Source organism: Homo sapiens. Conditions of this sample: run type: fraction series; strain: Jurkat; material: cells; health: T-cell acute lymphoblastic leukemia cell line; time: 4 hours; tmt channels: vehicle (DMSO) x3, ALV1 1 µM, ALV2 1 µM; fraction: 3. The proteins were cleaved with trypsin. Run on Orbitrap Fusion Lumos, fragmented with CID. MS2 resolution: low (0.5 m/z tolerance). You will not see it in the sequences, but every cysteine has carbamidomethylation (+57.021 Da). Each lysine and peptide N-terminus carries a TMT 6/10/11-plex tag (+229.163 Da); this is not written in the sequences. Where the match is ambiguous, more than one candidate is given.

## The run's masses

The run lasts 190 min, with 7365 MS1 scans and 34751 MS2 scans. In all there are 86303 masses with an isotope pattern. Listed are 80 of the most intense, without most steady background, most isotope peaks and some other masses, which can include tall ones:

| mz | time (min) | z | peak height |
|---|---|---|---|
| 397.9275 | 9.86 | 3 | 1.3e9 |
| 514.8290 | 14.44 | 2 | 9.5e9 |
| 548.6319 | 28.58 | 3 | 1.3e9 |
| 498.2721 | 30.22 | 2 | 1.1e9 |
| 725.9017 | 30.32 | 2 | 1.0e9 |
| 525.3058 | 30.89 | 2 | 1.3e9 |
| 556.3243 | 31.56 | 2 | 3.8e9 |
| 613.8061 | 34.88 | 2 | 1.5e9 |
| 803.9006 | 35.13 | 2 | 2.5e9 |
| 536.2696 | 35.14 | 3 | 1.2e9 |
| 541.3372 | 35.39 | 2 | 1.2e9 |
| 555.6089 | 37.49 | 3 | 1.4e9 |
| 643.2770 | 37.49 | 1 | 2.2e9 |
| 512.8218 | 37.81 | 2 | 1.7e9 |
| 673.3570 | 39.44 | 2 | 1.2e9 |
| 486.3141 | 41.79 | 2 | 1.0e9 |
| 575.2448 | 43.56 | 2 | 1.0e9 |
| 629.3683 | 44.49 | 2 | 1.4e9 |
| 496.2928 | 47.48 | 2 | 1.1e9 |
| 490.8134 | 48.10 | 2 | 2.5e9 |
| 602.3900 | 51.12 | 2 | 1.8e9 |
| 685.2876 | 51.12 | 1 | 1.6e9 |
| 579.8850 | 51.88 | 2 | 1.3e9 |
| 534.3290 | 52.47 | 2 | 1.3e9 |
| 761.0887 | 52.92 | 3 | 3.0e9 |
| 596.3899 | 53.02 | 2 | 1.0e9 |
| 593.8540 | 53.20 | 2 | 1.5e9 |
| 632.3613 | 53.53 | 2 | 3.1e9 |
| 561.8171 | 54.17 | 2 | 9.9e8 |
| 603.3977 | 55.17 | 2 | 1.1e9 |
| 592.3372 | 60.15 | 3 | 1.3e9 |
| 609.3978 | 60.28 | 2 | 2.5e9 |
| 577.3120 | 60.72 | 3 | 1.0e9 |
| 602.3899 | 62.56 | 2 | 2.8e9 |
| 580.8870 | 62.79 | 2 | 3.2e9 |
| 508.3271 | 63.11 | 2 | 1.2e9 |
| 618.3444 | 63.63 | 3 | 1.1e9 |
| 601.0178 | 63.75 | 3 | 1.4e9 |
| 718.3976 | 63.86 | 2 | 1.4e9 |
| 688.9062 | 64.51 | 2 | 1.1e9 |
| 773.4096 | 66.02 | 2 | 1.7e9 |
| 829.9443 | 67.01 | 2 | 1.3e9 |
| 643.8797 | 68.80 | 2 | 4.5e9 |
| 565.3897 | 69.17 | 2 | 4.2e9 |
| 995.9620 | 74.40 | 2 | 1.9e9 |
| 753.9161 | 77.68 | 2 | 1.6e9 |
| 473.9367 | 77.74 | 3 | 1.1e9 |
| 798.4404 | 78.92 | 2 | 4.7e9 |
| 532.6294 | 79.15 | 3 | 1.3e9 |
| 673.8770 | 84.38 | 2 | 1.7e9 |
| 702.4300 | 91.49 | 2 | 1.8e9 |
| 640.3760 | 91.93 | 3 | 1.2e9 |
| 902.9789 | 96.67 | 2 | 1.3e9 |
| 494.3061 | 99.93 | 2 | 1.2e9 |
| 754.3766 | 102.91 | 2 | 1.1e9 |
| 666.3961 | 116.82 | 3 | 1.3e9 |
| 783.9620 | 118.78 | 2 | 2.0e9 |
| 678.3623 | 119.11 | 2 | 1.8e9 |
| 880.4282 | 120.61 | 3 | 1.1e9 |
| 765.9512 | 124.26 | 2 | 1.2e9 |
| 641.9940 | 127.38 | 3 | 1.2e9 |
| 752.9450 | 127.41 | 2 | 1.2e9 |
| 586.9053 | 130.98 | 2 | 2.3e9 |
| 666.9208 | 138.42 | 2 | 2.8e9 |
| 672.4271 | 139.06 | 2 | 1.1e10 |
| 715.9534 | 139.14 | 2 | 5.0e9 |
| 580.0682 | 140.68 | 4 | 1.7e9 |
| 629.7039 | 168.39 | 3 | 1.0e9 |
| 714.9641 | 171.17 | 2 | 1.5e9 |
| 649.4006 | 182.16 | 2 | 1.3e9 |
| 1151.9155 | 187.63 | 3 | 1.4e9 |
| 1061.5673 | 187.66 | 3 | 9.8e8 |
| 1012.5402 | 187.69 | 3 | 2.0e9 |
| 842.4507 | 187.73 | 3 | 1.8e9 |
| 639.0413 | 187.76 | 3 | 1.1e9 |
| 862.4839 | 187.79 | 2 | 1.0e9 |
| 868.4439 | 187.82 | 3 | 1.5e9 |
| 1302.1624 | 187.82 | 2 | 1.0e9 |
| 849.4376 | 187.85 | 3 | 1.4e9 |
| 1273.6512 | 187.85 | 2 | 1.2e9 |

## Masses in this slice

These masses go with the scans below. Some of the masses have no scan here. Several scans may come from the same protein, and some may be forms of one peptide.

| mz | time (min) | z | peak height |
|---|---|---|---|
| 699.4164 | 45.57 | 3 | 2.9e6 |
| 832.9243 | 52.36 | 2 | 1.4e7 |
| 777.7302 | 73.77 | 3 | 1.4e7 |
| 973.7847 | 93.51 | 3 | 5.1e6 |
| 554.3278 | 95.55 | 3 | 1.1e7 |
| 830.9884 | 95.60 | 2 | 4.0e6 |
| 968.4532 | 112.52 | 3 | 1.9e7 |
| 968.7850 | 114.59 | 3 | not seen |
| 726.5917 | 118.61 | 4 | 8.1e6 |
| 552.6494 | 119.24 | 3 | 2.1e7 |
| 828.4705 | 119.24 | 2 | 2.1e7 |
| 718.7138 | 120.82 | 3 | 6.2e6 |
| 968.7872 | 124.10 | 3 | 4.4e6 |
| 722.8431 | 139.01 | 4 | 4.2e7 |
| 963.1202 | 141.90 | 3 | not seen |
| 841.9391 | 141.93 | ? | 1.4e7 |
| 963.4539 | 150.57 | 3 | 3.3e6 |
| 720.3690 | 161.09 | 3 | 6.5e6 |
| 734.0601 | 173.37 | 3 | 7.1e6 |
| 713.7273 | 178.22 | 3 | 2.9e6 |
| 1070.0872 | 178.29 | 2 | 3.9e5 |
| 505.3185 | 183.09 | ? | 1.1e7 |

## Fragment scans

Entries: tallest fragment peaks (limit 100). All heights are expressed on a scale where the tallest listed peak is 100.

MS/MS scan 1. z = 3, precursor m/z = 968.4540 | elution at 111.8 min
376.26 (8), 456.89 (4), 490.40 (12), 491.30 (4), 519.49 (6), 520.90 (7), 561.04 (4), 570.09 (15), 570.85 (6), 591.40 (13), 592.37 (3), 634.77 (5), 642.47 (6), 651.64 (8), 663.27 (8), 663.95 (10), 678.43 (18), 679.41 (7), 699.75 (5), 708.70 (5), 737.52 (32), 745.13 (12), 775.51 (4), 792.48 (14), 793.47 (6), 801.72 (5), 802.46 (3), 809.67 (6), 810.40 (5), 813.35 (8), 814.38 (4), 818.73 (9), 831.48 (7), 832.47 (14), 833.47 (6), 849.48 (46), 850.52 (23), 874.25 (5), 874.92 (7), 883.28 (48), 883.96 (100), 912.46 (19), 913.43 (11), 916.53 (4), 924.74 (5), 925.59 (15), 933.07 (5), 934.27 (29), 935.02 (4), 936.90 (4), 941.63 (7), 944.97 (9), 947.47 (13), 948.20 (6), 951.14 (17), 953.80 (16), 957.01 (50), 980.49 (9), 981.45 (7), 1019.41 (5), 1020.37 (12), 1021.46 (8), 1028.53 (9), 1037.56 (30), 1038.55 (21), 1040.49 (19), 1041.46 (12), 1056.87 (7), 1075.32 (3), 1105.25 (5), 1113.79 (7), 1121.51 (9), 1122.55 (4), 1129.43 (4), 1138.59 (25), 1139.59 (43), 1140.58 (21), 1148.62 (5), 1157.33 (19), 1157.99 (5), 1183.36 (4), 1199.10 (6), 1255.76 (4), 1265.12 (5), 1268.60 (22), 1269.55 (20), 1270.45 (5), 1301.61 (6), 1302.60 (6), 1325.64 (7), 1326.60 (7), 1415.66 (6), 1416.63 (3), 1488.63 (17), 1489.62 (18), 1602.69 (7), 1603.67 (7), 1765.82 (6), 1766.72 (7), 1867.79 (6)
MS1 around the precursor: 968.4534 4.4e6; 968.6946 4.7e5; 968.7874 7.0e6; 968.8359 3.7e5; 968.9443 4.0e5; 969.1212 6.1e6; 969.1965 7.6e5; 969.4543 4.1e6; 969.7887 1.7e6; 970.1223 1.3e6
Sequences that fit:
1. FM(ox)CEVQVEGYNYTGMGNSTNK, 99%
Source protein: ATP-dependent RNA helicase A (DHX9, Q08211)
Peaks accounted for: {"y1": 376.26, "y2": 490.40, "y2 13C": 491.30, "y8^2": 519.49, "y9^2": 570.09, "y3": 591.40, "y3 13C": 592.37, "y10^2": 651.64, "y4": 678.43, "y4 13C": 679.41, "b10^2": 745.13, "y5-NH3": 775.51, "y5": 792.48, "y5 13C": 793.47, "b4": 813.35, "b4 13C": 814.38, "y13^2": 818.73, "y6-H2O": 831.48, "y6-NH3": 832.47, "y6-NH3 13C": 833.47, "y6": 849.48, "y6 13C": 850.52, "y14^2 or b12^2": 883.28, "b5": 912.46, "b5 13C": 913.43, "b13^2": 934.27, "y7": 980.49, "y7 13C": 981.45, "y8": 1037.56, "y8 13C": 1038.55, "b6": 1040.49, "b6 13C": 1041.46, "b7-H2O": 1121.51, "y9": 1138.59, "b7": 1139.59, "b7 13C": 1140.58, "b18^2": 1157.33, "b8": 1268.60, "b8 13C": 1269.55, "y10": 1301.61, "y10 13C": 1302.60, "b9": 1325.64, "b9 13C": 1326.60, "y11": 1415.66, "y11 13C": 1416.63, "b10": 1488.63, "b10 13C": 1489.62, "b11": 1602.69, "b11 13C": 1603.67, "b12": 1765.82, "b12 13C": 1766.72}

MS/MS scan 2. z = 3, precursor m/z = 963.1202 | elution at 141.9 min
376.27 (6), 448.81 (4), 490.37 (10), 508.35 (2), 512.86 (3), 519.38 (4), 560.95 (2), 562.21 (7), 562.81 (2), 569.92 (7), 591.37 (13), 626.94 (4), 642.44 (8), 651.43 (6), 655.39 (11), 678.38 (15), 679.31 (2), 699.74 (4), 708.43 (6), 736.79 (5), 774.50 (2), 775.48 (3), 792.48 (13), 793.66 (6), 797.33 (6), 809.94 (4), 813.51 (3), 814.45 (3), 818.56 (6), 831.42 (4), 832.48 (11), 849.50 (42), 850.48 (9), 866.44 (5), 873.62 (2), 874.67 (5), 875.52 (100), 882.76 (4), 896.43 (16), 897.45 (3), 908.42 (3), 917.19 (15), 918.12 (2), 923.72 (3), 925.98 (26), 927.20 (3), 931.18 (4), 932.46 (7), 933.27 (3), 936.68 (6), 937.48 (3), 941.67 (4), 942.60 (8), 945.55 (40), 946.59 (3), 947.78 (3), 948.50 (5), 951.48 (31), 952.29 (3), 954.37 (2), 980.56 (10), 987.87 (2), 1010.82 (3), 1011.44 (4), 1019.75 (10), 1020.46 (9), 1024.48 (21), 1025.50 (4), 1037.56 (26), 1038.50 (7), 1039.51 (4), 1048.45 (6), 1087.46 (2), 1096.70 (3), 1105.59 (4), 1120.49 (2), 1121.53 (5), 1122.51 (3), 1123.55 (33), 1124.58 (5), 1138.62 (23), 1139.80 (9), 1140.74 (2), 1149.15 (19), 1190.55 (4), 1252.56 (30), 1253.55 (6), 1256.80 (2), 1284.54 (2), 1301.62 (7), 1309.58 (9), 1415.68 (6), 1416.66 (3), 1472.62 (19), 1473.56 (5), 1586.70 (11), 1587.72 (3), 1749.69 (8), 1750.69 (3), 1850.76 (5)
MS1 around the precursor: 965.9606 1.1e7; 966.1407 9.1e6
Against scan 1, the neutral mass is about 16.00 Da lighter. Recurring here: scan 1's y6, y7, y8, y9, y10, y10^2, y11 and y13^2. Moved by the same mass: that scan's b4 to 797.33, b5 to 896.43, b6 to 1024.48, b7 to 1123.55, b8 to 1252.56.
Sequences that fit:
1. FMCEVQVEGYNYTGMGNSTNK, 99%
Source protein: ATP-dependent RNA helicase A (DHX9, Q08211)
Peaks accounted for: {"y1": 376.27, "y2": 490.37, "b2": 508.35, "y3": 591.37, "y10^2": 651.43, "b9^2": 655.39, "y4": 678.38, "y4 13C": 679.31, "y11^2": 708.43, "y5-H2O": 774.50, "y5": 792.48, "y5 13C": 793.66, "b4": 797.33, "y13^2": 818.56, "y6-H2O": 831.42, "y6-NH3": 832.48, "y6": 849.50, "y6 13C": 850.48, "b12-H2O^2": 866.44, "b12^2": 875.52, "b5": 896.43, "b5 13C": 897.45, "b13-H2O^2": 917.19, "b13^2": 925.98, "y15^2": 932.46, "b14-H2O^2": 945.55, "y7": 980.56, "b15^2": 1019.75, "b6": 1024.48, "b6 13C": 1025.50, "y8": 1037.56, "y8 13C": 1038.50, "b16^2": 1048.45, "y9-NH3": 1121.53, "y9-NH3 13C": 1122.51, "b7": 1123.55, "b7 13C": 1124.58, "y9": 1138.62, "y9 13C": 1139.80, "b18^2": 1149.15, "b8": 1252.56, "b8 13C": 1253.55, "y10": 1301.62, "b9": 1309.58, "y11": 1415.68, "y11 13C": 1416.66, "b10": 1472.62, "b10 13C": 1473.56, "b11": 1586.70, "b11 13C": 1587.72, "b13": 1850.76}

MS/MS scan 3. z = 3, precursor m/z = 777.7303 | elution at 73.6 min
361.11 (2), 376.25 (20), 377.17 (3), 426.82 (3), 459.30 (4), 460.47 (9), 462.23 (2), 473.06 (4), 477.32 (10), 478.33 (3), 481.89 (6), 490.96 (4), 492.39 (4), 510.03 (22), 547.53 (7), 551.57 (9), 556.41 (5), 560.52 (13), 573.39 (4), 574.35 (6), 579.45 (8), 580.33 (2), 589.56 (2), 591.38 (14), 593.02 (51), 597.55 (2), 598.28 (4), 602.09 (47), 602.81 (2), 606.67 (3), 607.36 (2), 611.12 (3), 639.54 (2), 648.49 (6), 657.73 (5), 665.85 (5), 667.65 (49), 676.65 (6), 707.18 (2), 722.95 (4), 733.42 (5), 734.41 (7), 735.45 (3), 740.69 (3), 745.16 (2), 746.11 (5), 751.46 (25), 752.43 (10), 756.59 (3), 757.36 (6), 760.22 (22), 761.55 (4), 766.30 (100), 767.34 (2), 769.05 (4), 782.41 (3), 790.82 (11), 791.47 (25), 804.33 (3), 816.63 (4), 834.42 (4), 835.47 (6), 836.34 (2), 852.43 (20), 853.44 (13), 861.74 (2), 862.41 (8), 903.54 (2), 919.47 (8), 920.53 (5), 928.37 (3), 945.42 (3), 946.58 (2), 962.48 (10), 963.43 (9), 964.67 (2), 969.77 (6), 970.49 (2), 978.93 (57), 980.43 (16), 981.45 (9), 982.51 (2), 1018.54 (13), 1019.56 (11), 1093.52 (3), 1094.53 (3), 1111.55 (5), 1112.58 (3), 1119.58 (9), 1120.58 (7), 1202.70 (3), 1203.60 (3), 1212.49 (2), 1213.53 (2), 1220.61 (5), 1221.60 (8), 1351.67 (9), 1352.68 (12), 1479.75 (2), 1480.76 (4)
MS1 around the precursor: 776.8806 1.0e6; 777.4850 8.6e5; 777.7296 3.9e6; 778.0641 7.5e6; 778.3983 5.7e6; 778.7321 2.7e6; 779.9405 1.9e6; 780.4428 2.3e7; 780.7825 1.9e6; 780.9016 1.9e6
Sequences that fit:
1. YVSPQDVTTMQTCNTK, 99%
Source protein: Protein mono-ADP-ribosyltransferase PARP12 (PARP12, Q9H0J9)
Peaks accounted for: {"y1": 376.25, "y1 13C": 377.17, "y2-H2O": 459.30, "y2": 477.32, "y2 13C": 478.33, "b2": 492.39, "b8-H2O^2": 551.57, "b8^2": 560.52, "y3-H2O": 573.39, "y3-NH3": 574.35, "b3": 579.45, "b3 13C": 580.33, "y3": 591.38, "b9-H2O^2": 602.09, "b10-H2O^2": 667.65, "y4-H2O": 733.42, "y4-NH3": 734.41, "y4-NH3 13C": 735.45, "y4": 751.46, "y4 13C": 752.43, "b12^2": 790.82, "y5-H2O": 834.42, "y5": 852.43, "y5 13C": 853.44, "b6": 919.47, "y6-H2O": 962.48, "b15^2": 978.93, "y6": 980.43, "y6 13C": 981.45, "b7": 1018.54, "y7-H2O": 1093.52, "y7": 1111.55, "y7 13C": 1112.58, "b8": 1119.58, "b8 13C": 1120.58, "b9-NH3": 1203.60, "y8": 1212.49, "b9": 1220.61, "b10": 1351.67, "b11": 1479.75}

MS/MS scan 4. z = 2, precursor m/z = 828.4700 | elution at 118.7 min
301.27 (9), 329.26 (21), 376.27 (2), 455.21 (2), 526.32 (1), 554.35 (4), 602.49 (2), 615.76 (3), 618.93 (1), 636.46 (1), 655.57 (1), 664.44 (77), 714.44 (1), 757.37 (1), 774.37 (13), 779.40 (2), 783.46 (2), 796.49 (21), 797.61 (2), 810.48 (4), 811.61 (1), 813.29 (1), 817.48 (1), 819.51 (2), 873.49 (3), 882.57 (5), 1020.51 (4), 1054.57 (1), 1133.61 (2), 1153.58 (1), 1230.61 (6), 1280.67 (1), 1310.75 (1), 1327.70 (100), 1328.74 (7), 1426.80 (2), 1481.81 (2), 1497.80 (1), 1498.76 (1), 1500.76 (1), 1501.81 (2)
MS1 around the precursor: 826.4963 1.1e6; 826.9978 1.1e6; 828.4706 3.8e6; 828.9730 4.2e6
Sequences that fit:
1. VPPLFVPQGTSER, 99%
Source protein: Protein mono-ADP-ribosyltransferase PARP12 (PARP12, Q9H0J9)
Peaks accounted for: {"a1": 301.27, "b1": 329.26, "y11^2": 615.76, "b4": 636.46, "y12^2": 664.44, "y7": 774.37, "b5": 783.46, "prec-H2O^2": 819.51, "y8": 873.49, "b6": 882.57, "y9": 1020.51, "y11": 1230.61, "y12": 1327.70, "y12 13C": 1328.74, "b12": 1481.81}

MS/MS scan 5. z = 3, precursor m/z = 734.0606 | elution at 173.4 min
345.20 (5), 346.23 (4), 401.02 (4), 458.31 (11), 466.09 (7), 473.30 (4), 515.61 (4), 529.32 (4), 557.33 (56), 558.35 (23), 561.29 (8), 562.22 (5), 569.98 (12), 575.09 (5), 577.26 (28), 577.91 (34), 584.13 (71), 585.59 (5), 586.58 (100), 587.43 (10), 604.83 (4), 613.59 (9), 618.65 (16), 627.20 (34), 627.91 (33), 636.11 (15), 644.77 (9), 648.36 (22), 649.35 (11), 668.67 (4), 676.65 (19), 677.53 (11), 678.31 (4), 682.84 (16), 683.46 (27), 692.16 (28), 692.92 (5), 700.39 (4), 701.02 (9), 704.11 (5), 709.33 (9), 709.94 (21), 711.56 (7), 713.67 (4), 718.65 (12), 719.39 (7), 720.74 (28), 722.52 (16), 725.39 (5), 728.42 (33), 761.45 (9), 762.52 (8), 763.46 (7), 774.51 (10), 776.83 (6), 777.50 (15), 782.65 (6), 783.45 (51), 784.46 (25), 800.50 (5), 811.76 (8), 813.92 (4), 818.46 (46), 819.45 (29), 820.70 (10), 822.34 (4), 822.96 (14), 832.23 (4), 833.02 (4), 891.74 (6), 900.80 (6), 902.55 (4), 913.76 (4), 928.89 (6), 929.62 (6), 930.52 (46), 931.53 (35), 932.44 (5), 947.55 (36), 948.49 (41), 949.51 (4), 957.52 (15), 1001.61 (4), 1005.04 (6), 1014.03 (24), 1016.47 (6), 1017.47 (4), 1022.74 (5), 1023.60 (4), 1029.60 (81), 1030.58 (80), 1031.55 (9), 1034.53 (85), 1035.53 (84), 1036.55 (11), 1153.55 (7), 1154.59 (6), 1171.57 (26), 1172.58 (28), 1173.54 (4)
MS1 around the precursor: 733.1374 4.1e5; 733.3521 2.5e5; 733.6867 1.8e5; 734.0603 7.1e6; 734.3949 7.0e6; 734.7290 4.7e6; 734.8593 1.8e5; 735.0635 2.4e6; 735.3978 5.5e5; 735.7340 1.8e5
Sequences that fit:
1. DLVPEFVHSEGLSCLIR, 99%
Source protein: FH1/FH2 domain-containing protein 1 (FHOD1, Q9Y613)
Peaks accounted for: {"b1": 345.20, "b2": 458.31, "a3": 529.32, "b3": 557.33, "b3 13C": 558.35, "y4": 561.29, "y10-H2O^2": 577.26, "b8^2": 584.13, "y10^2": 586.58, "b9^2": 627.20, "y11^2": 636.11, "y5": 648.36, "y5 13C": 649.35, "b10-H2O^2": 682.84, "b10^2": 692.16, "y12^2": 709.33, "prec-H2O^3": 728.42, "y6": 761.45, "b5": 783.45, "b5 13C": 784.46, "y7": 818.46, "y7 13C": 819.45, "b13^2": 820.70, "b6": 930.52, "y8": 947.55, "b16^2": 1014.03, "b7": 1029.60, "y9": 1034.53, "y10": 1171.57}

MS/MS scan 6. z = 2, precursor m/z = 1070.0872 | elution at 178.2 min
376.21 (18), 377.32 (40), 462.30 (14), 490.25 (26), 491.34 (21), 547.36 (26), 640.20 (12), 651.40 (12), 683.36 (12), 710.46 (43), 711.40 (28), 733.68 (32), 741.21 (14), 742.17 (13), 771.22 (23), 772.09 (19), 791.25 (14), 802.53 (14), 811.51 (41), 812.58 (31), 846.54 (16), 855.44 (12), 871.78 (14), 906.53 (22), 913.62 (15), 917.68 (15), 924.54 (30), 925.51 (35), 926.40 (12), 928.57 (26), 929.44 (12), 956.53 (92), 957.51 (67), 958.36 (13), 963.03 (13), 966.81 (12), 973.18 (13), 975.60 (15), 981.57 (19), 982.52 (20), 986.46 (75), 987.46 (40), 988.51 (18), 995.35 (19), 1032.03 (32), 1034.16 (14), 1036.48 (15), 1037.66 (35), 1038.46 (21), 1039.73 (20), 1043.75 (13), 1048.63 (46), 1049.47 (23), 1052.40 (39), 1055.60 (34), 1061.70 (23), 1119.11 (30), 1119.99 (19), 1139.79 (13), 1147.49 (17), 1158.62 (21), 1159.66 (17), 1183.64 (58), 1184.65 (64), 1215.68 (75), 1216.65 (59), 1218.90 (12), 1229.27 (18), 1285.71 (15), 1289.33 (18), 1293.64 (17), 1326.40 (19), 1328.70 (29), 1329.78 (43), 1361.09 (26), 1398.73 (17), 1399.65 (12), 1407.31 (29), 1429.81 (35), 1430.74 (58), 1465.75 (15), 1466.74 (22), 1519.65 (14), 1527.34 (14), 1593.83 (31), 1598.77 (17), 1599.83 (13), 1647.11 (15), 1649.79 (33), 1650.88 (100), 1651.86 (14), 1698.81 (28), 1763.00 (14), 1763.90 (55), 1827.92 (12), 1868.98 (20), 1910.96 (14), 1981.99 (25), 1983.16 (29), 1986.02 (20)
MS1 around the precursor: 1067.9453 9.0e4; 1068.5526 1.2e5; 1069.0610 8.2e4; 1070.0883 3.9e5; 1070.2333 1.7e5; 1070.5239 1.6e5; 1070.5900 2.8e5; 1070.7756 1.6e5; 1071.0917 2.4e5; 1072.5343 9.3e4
Sequences that fit:
1. FIGYTLGSDTNTVVGLPR, 99%
Source protein: Striatin-interacting protein 1 (STRIP1, Q5VSL9)
Peaks accounted for: {"b1": 377.32, "a2": 462.30, "b2": 490.25, "b3": 547.36, "b4": 710.46, "b5": 811.51, "y8": 855.44, "b6-H2O": 906.53, "b6": 924.54, "y9": 956.53, "y9 13C": 957.51, "b7": 981.57, "y11": 1158.62, "y11 13C": 1159.66, "b9": 1183.64, "y12": 1215.68, "y12 13C": 1216.65, "y13": 1328.70, "b11": 1398.73, "b11 13C": 1399.65, "y14": 1429.81, "b13": 1598.77, "b13 13C": 1599.83, "y16": 1649.79, "y17": 1763.00}

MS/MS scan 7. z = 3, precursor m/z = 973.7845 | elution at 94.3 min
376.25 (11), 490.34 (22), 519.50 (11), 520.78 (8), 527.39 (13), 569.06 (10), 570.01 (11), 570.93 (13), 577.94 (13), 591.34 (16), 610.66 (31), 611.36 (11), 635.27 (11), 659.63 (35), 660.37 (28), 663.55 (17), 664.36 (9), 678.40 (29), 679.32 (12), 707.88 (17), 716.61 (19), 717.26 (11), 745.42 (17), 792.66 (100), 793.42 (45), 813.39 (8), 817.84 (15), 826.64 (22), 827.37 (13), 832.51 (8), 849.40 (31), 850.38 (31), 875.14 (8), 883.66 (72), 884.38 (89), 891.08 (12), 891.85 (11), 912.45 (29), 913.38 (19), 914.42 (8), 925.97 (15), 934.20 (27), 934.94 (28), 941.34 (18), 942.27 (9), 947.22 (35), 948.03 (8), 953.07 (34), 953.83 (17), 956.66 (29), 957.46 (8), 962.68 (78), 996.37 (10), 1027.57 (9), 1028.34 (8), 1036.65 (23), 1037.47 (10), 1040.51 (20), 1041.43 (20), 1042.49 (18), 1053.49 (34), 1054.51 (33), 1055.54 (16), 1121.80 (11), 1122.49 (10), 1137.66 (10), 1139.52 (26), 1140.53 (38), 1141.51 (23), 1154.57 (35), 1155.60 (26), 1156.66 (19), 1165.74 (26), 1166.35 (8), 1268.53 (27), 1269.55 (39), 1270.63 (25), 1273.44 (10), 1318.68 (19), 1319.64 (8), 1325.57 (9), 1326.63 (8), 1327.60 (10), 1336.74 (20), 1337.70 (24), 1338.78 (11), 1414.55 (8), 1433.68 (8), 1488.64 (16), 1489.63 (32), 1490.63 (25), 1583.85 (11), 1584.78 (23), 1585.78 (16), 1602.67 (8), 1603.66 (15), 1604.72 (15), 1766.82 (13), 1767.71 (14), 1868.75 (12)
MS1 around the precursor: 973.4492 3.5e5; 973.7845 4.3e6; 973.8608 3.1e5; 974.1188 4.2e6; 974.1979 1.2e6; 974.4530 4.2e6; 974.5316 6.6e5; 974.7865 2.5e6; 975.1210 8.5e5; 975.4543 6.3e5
Against scan 1, this peptide measures about 15.99 Da heavier. Shared peaks include scan 1's b10, b11, b13^2, y1, y2, y3, y4 and y6. Moved by the same mass, divided by the ion's charge: scan 1's y7 to 996.37, y8 to 1053.49, y8^2 to 527.39, y9 to 1154.57, y9^2 to 577.94.
Sequences that fit:
1. FM(ox)CEVQVEGYNYTGM(ox)GNSTNK, 99%
Source protein: ATP-dependent RNA helicase A (DHX9, Q08211)
Peaks accounted for: {"y1": 376.25, "y2": 490.34, "y8^2": 527.39, "y9^2": 577.94, "y3": 591.34, "y10^2": 659.63, "y4-H2O": 660.37, "y4": 678.40, "y4 13C": 679.32, "y11^2": 716.61, "b4": 813.39, "y13^2": 826.64, "y6-NH3": 832.51, "y6": 849.40, "b12^2": 883.66, "a5": 884.38, "y14^2": 891.08, "b5": 912.45, "b5 13C": 913.38, "b13^2": 934.20, "b14^2": 962.68, "y7": 996.37, "b6": 1040.51, "y8": 1053.49, "b17^2": 1121.80, "b7-NH3": 1122.49, "b7": 1139.52, "y9": 1154.57, "y9 13C": 1155.60, "b8": 1268.53, "b9": 1325.57, "b9 13C": 1326.63, "y11-NH3": 1414.55, "b10": 1488.64, "b11": 1602.67}

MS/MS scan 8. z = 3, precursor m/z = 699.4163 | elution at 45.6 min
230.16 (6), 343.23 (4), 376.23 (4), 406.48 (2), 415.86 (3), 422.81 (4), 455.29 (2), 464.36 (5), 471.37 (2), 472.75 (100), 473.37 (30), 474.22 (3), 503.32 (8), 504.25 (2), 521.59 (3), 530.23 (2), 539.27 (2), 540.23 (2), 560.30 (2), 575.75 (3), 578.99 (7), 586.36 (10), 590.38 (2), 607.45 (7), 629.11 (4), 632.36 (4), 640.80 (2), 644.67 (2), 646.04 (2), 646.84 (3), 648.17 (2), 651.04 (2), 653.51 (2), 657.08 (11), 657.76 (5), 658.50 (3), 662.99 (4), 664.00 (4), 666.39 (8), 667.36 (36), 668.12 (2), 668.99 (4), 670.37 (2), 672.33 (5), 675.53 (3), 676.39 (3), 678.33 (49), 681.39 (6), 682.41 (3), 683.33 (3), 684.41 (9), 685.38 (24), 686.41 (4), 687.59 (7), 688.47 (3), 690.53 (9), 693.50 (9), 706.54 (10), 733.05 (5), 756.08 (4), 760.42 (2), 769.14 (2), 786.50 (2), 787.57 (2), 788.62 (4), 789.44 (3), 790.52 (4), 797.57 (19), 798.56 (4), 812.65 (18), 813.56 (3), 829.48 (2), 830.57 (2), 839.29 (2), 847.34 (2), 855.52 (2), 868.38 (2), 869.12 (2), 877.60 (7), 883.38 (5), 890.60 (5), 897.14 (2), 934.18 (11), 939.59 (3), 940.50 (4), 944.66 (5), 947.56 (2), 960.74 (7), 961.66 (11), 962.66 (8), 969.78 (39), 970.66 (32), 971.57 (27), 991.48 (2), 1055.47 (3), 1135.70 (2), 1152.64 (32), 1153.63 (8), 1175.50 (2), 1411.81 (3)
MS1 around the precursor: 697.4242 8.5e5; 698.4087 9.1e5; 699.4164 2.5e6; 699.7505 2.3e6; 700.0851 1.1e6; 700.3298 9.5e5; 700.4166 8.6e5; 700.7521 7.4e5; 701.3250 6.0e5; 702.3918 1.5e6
Sequences that fit:
1. IENVPTGPN(deam)NKPK, 95%
Source protein: Peptidyl-prolyl cis-trans isomerase H (PPIH, O43447)
Peaks accounted for: {"y1": 376.23, "y3^2": 415.86, "y4^2": 472.75, "y2": 473.37, "y2 13C": 474.22, "y6^2": 578.99, "b3": 586.36, "y7^2": 607.45, "b4-H2O": 667.36, "b4": 685.38, "b4 13C": 686.41, "prec-H2O^3": 693.50, "y9^2": 706.54, "y10^2": 756.08, "b11^2 or y3-H2O": 812.65, "y3": 830.57, "y12^2": 877.60, "b7": 940.50, "y4": 944.66, "b9": 1152.64, "b9 13C": 1153.63, "y9": 1411.81}

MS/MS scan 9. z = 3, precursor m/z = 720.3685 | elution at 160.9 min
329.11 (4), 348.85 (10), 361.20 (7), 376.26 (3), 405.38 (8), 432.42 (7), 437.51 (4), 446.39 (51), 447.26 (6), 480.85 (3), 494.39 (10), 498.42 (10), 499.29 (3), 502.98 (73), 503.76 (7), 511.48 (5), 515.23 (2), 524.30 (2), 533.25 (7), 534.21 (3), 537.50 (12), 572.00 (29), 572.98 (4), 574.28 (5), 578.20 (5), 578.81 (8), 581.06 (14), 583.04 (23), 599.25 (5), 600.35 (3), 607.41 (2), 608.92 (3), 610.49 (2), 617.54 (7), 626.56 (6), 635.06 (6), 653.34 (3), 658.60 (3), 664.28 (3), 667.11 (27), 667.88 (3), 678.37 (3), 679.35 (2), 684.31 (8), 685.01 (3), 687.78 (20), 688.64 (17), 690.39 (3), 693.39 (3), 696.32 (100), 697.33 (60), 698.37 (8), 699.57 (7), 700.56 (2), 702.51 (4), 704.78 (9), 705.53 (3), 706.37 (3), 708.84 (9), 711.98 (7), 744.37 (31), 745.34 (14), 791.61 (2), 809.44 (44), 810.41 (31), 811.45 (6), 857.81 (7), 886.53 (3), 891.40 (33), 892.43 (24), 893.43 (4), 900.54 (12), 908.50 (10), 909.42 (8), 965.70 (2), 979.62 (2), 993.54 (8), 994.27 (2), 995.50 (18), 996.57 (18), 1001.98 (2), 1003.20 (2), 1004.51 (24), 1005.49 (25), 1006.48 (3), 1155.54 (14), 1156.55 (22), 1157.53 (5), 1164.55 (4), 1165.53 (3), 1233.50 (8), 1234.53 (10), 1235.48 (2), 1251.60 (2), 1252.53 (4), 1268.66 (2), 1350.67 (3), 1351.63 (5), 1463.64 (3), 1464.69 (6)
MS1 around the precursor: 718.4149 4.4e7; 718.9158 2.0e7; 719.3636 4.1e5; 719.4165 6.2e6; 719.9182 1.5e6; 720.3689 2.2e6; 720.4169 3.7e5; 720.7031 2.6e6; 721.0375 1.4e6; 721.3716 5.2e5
Sequences that fit:
1. TDSPNFLCSVLPTHWR, 99%
Source protein: Runt-related transcription factor 1 (RUNX1, Q01196)
Peaks accounted for: {"y5^2": 348.85, "y2": 361.20, "y6^2": 405.38, "b6^2 or b2": 446.39, "y8^2": 498.42, "b7^2": 502.98, "b3-H2O": 515.23, "b3": 533.25, "b3 13C": 534.21, "y14^3": 572.00, "b8^2": 583.04, "y4": 599.25, "y5-H2O": 678.37, "y5": 696.32, "y11^2": 708.84, "b5": 744.37, "b5 13C": 745.34, "y6": 809.44, "b6": 891.40, "y7": 908.50, "y8": 995.50, "b7": 1004.51, "y9": 1155.54, "b8": 1164.55, "b8 13C": 1165.53, "b9-H2O": 1233.50, "b9-NH3": 1234.53, "b9-NH3 13C": 1235.48, "b9": 1251.60, "y10": 1268.66, "b10": 1350.67, "b11": 1463.64}

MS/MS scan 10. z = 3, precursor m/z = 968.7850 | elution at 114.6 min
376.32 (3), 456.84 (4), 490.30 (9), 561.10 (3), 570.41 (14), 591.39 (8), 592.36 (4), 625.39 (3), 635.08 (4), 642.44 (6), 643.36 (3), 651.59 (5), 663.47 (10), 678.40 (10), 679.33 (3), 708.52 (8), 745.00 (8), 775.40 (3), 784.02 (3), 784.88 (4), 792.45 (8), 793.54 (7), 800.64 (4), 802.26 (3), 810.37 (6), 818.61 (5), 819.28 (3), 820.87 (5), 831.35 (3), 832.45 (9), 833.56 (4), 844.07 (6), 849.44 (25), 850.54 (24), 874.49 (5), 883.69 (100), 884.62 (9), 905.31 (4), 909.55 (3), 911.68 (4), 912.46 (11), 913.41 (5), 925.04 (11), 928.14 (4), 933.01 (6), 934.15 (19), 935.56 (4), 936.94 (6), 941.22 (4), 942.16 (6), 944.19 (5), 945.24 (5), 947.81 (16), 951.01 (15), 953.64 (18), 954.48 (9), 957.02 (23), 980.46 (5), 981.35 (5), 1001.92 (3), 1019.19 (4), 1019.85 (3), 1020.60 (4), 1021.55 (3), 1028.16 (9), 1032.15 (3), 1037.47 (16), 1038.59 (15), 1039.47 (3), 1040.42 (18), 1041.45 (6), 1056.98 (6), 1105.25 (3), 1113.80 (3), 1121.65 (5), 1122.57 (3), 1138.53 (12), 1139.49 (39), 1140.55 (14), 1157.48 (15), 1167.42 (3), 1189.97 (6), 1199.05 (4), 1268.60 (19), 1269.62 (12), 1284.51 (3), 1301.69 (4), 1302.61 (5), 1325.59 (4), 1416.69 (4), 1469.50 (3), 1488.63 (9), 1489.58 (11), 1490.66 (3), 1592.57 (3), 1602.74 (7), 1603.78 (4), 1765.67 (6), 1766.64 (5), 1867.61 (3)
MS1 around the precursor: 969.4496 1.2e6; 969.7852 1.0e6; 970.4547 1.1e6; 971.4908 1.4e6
Compared with scan 1, the neutral mass is about 0.99 Da heavier. The peaks in common include that scan's y3, y4, y5, y6, y7, y8, y9 and y10.
Sequences that fit:
1. FM(ox)CEVQVEGYN(deam)YTGMGNSTNK, 85%
2. FM(ox)CEVQVEGYNYTGMGNSTNK with an M+1 precursor, 5%
Deamidation and a 13C precursor both add about 1 Da.
Source protein: ATP-dependent RNA helicase A (DHX9, Q08211)
Fragments explained for the first candidate: {"y1": 376.32, "y2": 490.30, "y3": 591.39, "y3 13C": 592.36, "b9^2": 663.47, "y4": 678.40, "y4 13C": 679.33, "b10^2": 745.00, "y5-NH3": 775.40, "y5": 792.45, "y6-NH3": 832.45, "y6-NH3 13C": 833.56, "y6": 849.44, "y14^2 or b12^2": 883.69, "b5": 912.46, "b5 13C": 913.41, "y15^2": 933.01, "b13^2": 934.15, "y7": 980.46, "y8": 1037.47, "b6": 1040.42, "b6 13C": 1041.45, "b16^2": 1056.98, "y9": 1138.53, "b7": 1139.49, "b7 13C": 1140.55, "b18^2": 1157.48, "b8": 1268.60, "b8 13C": 1269.62, "y10": 1301.69, "b9": 1325.59, "y11": 1416.69, "b10": 1488.63, "y14": 1765.67}

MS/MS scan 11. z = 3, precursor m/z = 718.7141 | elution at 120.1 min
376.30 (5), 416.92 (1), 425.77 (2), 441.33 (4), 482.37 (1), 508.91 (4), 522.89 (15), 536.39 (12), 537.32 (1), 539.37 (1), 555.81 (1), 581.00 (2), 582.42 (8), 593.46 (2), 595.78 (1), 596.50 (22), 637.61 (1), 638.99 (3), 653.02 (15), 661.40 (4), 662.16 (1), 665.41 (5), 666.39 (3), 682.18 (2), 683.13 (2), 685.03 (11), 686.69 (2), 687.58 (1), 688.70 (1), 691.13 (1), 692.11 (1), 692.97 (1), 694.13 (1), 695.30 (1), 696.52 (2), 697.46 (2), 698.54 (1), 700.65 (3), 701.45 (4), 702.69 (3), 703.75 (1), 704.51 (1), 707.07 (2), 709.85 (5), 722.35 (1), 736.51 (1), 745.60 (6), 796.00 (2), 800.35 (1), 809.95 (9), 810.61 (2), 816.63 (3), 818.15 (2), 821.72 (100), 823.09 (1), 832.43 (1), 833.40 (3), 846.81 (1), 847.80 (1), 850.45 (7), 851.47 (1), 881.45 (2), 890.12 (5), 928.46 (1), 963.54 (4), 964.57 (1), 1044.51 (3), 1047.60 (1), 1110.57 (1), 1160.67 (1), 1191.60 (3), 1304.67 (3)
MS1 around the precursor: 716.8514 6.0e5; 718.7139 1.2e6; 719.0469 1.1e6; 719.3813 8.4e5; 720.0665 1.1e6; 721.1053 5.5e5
Sequences that fit:
1. LHICQYFLQGECK, 99%
Source protein: Protein mono-ADP-ribosyltransferase PARP12 (PARP12, Q9H0J9)
Peaks accounted for: {"y1": 376.30, "b5^2": 441.33, "b6^2": 522.89, "y2": 536.39, "y2 13C": 537.32, "b3": 593.46, "b7^2": 596.50, "b8^2": 653.02, "y3": 665.41, "y9^2": 701.45, "b10^2": 745.60, "b11^2": 809.95, "y5-NH3": 833.40, "y5": 850.45, "y5 13C": 851.47, "b12^2": 890.12, "y6": 963.54, "y6 13C": 964.57, "b6": 1044.51, "b7": 1191.60, "b8": 1304.67}

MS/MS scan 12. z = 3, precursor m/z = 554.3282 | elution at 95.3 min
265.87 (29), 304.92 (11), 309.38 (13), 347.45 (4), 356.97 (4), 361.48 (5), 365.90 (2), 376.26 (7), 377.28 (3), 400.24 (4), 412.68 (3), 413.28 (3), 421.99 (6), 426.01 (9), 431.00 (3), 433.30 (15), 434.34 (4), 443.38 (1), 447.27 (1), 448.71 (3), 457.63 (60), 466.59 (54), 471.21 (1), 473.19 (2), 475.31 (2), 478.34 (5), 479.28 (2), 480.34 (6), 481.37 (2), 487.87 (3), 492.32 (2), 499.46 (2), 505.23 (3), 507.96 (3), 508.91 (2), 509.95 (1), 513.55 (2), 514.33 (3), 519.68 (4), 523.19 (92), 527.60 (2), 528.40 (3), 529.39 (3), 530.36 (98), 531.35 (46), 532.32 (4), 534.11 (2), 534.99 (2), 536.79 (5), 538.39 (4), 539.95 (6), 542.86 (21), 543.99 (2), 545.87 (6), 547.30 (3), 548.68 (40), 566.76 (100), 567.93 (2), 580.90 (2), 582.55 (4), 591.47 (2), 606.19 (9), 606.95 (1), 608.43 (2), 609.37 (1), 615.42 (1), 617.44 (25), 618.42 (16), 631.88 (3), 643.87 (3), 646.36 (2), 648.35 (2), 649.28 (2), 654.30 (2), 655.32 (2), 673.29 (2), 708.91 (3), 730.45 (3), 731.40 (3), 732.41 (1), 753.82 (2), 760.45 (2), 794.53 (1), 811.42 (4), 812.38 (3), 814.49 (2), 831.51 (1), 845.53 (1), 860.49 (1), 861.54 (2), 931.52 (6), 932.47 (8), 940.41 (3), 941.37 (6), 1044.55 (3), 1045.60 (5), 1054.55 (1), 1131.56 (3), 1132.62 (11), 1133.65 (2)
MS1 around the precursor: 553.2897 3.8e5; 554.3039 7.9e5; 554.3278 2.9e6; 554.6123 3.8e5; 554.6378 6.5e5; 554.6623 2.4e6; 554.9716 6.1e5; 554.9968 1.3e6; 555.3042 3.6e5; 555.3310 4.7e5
Sequences that fit:
1. FTPPSTALSPGK, 99%
Source protein: Runt-related transcription factor 1 (RUNX1, Q01196)
Peaks accounted for: {"y3^2": 265.87, "y4^2": 309.38, "y1": 376.26, "y2": 433.30, "y2 13C": 434.34, "b7^2": 466.59, "b2": 478.34, "b2 13C": 479.28, "b8^2": 523.19, "y3": 530.36, "y3 13C": 531.35, "prec-H2O^3": 548.68, "b9^2": 566.76, "y4": 617.44, "y5": 730.45, "b6": 860.49, "b7": 931.52, "b8": 1044.55, "b9": 1131.56}

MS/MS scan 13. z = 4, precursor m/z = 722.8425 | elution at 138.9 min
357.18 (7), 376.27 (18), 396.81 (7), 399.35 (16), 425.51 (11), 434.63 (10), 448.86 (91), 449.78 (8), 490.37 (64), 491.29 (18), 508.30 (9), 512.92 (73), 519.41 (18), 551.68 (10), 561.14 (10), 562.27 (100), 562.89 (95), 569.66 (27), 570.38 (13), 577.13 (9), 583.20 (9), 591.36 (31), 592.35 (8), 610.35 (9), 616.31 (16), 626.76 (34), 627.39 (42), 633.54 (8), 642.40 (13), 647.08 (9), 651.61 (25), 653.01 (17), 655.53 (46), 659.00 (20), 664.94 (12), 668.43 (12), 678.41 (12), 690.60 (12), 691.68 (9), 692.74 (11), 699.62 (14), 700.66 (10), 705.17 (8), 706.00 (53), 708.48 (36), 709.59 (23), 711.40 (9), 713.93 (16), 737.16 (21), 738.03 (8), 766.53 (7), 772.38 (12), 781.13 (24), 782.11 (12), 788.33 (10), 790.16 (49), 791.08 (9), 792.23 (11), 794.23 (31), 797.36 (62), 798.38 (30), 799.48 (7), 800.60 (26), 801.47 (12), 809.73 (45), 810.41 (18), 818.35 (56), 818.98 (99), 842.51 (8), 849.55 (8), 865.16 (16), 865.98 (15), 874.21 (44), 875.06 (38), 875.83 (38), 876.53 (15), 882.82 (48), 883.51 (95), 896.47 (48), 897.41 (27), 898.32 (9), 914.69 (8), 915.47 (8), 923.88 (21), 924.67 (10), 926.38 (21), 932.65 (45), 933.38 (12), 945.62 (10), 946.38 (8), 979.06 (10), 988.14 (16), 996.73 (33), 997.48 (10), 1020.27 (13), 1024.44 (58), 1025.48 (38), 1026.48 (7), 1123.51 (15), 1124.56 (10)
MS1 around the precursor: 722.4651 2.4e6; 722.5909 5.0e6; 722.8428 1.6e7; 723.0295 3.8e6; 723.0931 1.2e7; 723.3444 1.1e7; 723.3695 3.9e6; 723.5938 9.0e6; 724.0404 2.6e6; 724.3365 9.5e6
Sequences that fit:
1. FMCEVQVEGYNYTGMGNSTNK with an M+1 precursor, 85%
2. FMCEVQVEGYN(deam)YTGMGNSTNK, 15%
Deamidation and a 13C precursor both add about 1 Da.
Source protein: ATP-dependent RNA helicase A (DHX9, Q08211)
Fragments explained for the first candidate: {"y1": 376.27, "y5^2": 396.81, "y2": 490.37, "y2 13C": 491.29, "b2": 508.30, "y3": 591.36, "y3 13C": 592.35, "y10^2": 651.61, "b3": 668.43, "y4": 678.41, "y11^2": 708.48, "b10^2": 737.16, "y12^2": 790.16, "b11^2": 794.23, "b4": 797.36, "b4 13C": 798.38, "y13^2": 818.35, "y6": 849.55, "b12^2": 875.83, "y14^2": 882.82, "b5": 896.47, "b5 13C": 897.41, "y15^2": 932.65, "y16^2": 996.73, "b15^2": 1020.27, "b6": 1024.44, "b6 13C": 1025.48, "b7": 1123.51, "b7 13C": 1124.56}

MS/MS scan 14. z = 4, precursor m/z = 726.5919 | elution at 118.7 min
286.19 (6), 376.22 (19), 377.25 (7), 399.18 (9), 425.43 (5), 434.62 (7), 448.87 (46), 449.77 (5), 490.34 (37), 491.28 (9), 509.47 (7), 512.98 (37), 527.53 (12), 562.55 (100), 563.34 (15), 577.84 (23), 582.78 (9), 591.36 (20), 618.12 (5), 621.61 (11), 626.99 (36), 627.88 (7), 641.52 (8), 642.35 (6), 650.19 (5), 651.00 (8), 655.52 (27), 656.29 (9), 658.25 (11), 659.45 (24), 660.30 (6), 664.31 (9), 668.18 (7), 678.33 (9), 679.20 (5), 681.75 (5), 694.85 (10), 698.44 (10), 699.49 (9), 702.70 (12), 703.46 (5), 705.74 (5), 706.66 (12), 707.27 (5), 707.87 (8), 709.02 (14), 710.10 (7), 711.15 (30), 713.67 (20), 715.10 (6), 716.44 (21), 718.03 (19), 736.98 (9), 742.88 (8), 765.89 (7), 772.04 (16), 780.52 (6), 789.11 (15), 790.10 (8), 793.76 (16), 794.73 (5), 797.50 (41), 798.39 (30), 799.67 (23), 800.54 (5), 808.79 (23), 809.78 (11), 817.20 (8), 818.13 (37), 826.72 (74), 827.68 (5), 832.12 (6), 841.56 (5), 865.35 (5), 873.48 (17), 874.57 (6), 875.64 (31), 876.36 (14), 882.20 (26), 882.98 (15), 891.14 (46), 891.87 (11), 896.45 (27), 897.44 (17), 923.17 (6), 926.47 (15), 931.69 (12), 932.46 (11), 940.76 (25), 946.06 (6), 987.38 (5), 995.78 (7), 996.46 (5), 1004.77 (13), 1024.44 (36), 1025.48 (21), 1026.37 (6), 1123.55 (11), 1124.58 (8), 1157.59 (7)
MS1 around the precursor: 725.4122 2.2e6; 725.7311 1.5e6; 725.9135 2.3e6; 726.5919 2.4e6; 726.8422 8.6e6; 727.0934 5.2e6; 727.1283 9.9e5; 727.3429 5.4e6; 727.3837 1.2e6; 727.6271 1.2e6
Same neutral mass as scan 1, in a different charge state, but 7 min later. A modification may sit on another residue here, which would move the fragments between the two sites. Recurring here: scan 1's y1, y2, y3 and y4.
Sequences that fit:
1. FMCEVQVEGYNYTGM(ox)GNSTNK, 99%
Source protein: ATP-dependent RNA helicase A (DHX9, Q08211)
Peaks accounted for: {"y1": 376.22, "b5^2": 448.87, "y2": 490.34, "y2 13C": 491.28, "b6^2": 512.98, "y8^2": 527.53, "b7^2": 562.55, "y9^2": 577.84, "y3": 591.36, "b8^2": 626.99, "y10^2": 659.45, "y4": 678.33, "y4 13C": 679.20, "y11^2": 716.44, "b10^2": 736.98, "b4": 797.50, "y13^2": 826.72, "b12^2": 875.64, "y14^2": 891.14, "b5": 896.45, "b5 13C": 897.44, "y15^2": 940.76, "y16^2": 1004.77, "b6": 1024.44, "b6 13C": 1025.48, "b7": 1123.55, "b7 13C": 1124.58}

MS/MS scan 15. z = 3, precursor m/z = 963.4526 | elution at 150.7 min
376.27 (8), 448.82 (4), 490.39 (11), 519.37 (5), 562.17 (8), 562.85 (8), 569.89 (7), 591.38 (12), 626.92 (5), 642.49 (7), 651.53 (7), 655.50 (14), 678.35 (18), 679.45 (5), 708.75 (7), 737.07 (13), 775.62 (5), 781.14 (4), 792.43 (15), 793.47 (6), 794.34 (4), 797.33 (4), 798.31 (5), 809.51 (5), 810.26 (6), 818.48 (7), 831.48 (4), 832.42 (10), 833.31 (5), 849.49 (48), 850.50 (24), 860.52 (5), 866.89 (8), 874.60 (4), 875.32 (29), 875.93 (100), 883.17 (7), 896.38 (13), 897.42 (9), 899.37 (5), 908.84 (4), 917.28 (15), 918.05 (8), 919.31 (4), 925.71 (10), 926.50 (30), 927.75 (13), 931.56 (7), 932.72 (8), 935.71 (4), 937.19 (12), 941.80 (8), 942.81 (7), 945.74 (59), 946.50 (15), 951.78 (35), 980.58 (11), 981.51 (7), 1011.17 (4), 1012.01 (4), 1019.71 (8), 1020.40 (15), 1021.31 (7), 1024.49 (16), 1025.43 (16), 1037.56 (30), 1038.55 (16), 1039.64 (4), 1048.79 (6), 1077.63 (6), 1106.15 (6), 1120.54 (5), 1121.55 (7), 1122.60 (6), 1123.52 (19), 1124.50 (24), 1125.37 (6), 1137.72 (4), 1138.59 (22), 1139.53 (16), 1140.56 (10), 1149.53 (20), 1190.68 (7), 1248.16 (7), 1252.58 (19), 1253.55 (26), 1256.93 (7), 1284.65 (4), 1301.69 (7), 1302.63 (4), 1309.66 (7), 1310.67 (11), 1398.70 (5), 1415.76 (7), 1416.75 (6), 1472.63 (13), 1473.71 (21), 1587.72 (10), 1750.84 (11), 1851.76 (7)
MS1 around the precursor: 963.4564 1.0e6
Relative to scan 2, this peptide measures about 1.00 Da heavier. Shared peaks include scan 2's y5, y6, y7, y8, y9, y10, y10^2 and y11^2.
Sequences that fit:
1. FMCEVQVEGYN(deam)YTGMGNSTNK, 65%
2. FMCEVQ(deam)VEGYNYTGMGNSTNK, 30%
The doubt is over which residue is modified.
Source protein: ATP-dependent RNA helicase A (DHX9, Q08211)
Fragments explained for the first candidate: {"y1": 376.27, "y2": 490.39, "y8^2": 519.37, "y9^2": 569.89, "y3": 591.38, "y10^2": 651.53, "b9^2": 655.50, "y4": 678.35, "y4 13C": 679.45, "y11^2": 708.75, "b10^2": 737.07, "y5": 792.43, "y5 13C": 793.47, "b4": 797.33, "y6-H2O": 831.48, "y6-NH3": 832.42, "y6-NH3 13C": 833.31, "y6": 849.49, "y6 13C": 850.50, "b12-H2O^2": 866.89, "b12^2": 875.93, "b5": 896.38, "b5 13C": 897.42, "b13^2": 926.50, "b14-H2O^2": 945.74, "y7": 980.58, "y7 13C": 981.51, "b15^2 or y8-NH3": 1020.40, "b6": 1024.49, "y8": 1037.56, "y8 13C": 1038.55, "b17^2": 1106.15, "y9-H2O": 1120.54, "y9-NH3": 1121.55, "y9-NH3 13C": 1122.60, "b7": 1123.52, "y9": 1138.59, "y9 13C": 1139.53, "b18^2": 1149.53, "b8": 1252.58, "y10-NH3": 1284.65, "y10": 1301.69, "y10 13C": 1302.63, "b9": 1309.66, "y11-H2O": 1398.70, "b10": 1472.63, "b11": 1587.72, "b12": 1750.84, "b13": 1851.76}

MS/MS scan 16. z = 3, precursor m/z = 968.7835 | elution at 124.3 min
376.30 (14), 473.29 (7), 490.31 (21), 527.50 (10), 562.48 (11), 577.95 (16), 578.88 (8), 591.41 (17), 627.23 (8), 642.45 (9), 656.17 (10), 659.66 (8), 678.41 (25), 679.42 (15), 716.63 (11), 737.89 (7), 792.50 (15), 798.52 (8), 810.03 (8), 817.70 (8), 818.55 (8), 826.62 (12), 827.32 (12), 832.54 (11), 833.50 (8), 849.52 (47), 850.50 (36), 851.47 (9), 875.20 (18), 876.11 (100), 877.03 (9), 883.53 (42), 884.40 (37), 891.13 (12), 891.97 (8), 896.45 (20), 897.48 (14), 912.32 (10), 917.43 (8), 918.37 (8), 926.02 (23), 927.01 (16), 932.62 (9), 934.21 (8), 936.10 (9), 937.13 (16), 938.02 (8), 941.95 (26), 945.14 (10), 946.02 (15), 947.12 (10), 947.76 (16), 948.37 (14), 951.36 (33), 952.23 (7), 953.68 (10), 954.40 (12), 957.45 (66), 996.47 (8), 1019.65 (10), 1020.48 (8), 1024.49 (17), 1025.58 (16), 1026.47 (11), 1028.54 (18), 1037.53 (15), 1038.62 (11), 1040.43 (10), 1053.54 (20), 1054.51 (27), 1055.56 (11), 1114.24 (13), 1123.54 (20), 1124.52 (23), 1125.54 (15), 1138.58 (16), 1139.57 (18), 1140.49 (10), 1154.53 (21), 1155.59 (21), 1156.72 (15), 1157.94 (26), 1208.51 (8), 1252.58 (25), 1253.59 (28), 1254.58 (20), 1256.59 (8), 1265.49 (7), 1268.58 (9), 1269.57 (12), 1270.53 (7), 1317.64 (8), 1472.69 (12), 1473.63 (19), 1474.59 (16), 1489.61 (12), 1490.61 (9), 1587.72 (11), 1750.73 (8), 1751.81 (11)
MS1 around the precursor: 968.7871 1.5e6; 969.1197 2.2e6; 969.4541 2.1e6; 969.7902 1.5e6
Sequences that fit:
1. FMCEVQVEGYN(deam)YTGM(ox)GNSTNK, 40%
2. FMCEVQ(deam)VEGYNYTGM(ox)GNSTNK, 35%
3. none of these, 25%
The doubt is over which residue is modified.
Source protein: ATP-dependent RNA helicase A (DHX9, Q08211), if the peptide is right
Fragments explained for the first candidate: {"y1": 376.30, "y2-NH3": 473.29, "y2": 490.31, "y8^2": 527.50, "y9^2": 577.95, "y3": 591.41, "y10^2": 659.66, "y4": 678.41, "y5": 792.50, "y12^2": 798.52, "y6": 849.52, "b12^2": 876.11, "b5": 896.45, "b5 13C": 897.48, "b13-H2O^2": 917.43, "b14-H2O^2": 946.02, "y7": 996.47, "b6": 1024.49, "b15^2": 1028.54, "y8": 1053.54, "y17^2": 1054.51, "b17^2": 1114.24, "b7": 1123.54, "y9": 1154.53, "b18^2": 1157.94, "b8": 1252.58, "b20^2": 1265.49, "y10": 1317.64, "b10": 1472.69, "b11": 1587.72, "b12": 1750.73, "b12 13C": 1751.81}

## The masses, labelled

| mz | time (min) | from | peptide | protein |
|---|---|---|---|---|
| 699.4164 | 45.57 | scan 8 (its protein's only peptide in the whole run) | IENVPTGPN(deam)NKPK | PPIH (rests on one peptide) |
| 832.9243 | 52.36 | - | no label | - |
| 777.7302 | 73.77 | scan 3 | YVSPQDVTTMQTCNTK | PARP12 |
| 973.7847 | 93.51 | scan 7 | FM(ox)CEVQVEGYNYTGM(ox)GNSTNK | DHX9 |
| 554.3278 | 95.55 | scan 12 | FTPPSTALSPGK | RUNX1 |
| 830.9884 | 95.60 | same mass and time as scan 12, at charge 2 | FTPPSTALSPGK | RUNX1 |
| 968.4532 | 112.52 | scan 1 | FM(ox)CEVQVEGYNYTGMGNSTNK | DHX9 |
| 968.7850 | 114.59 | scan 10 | FM(ox)CEVQVEGYN(deam)YTGMGNSTNK | DHX9 |
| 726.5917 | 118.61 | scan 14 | FMCEVQVEGYNYTGM(ox)GNSTNK | DHX9 |
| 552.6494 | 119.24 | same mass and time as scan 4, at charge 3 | VPPLFVPQGTSER | PARP12 |
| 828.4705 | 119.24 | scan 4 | VPPLFVPQGTSER | PARP12 |
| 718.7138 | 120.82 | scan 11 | LHICQYFLQGECK | PARP12 |
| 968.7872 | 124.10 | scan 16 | FMCEVQVEGYN(deam)YTGM(ox)GNSTNK (only a guess) | DHX9, if the peptide is right |
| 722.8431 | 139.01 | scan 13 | FMCEVQVEGYNYTGMGNSTNK with an M+1 precursor | DHX9 |
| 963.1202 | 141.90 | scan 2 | FMCEVQVEGYNYTGMGNSTNK | DHX9 |
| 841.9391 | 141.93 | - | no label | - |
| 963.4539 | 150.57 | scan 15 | FMCEVQVEGYN(deam)YTGMGNSTNK (site uncertain) | DHX9 |
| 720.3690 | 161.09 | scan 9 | TDSPNFLCSVLPTHWR | RUNX1 |
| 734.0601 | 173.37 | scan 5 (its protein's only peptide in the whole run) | DLVPEFVHSEGLSCLIR | FHOD1 (rests on one peptide) |
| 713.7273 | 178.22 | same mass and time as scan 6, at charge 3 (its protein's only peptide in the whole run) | FIGYTLGSDTNTVVGLPR | STRIP1 (rests on one peptide) |
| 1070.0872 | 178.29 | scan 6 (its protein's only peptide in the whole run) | FIGYTLGSDTNTVVGLPR | STRIP1 (rests on one peptide) |
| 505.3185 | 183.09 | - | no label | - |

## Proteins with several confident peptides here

- Scans 3, 4 and 11: 3 peptides of Protein mono-ADP-ribosyltransferase PARP12 (PARP12, Q9H0J9). These scans cover residues 178-190, 243-255 and 462-477 of its 701 residues.
- Scans 9 and 12: 2 peptides of Runt-related transcription factor 1 (RUNX1, Q01196). These scans cover residues 13-24 and 65-80 of its 453 residues.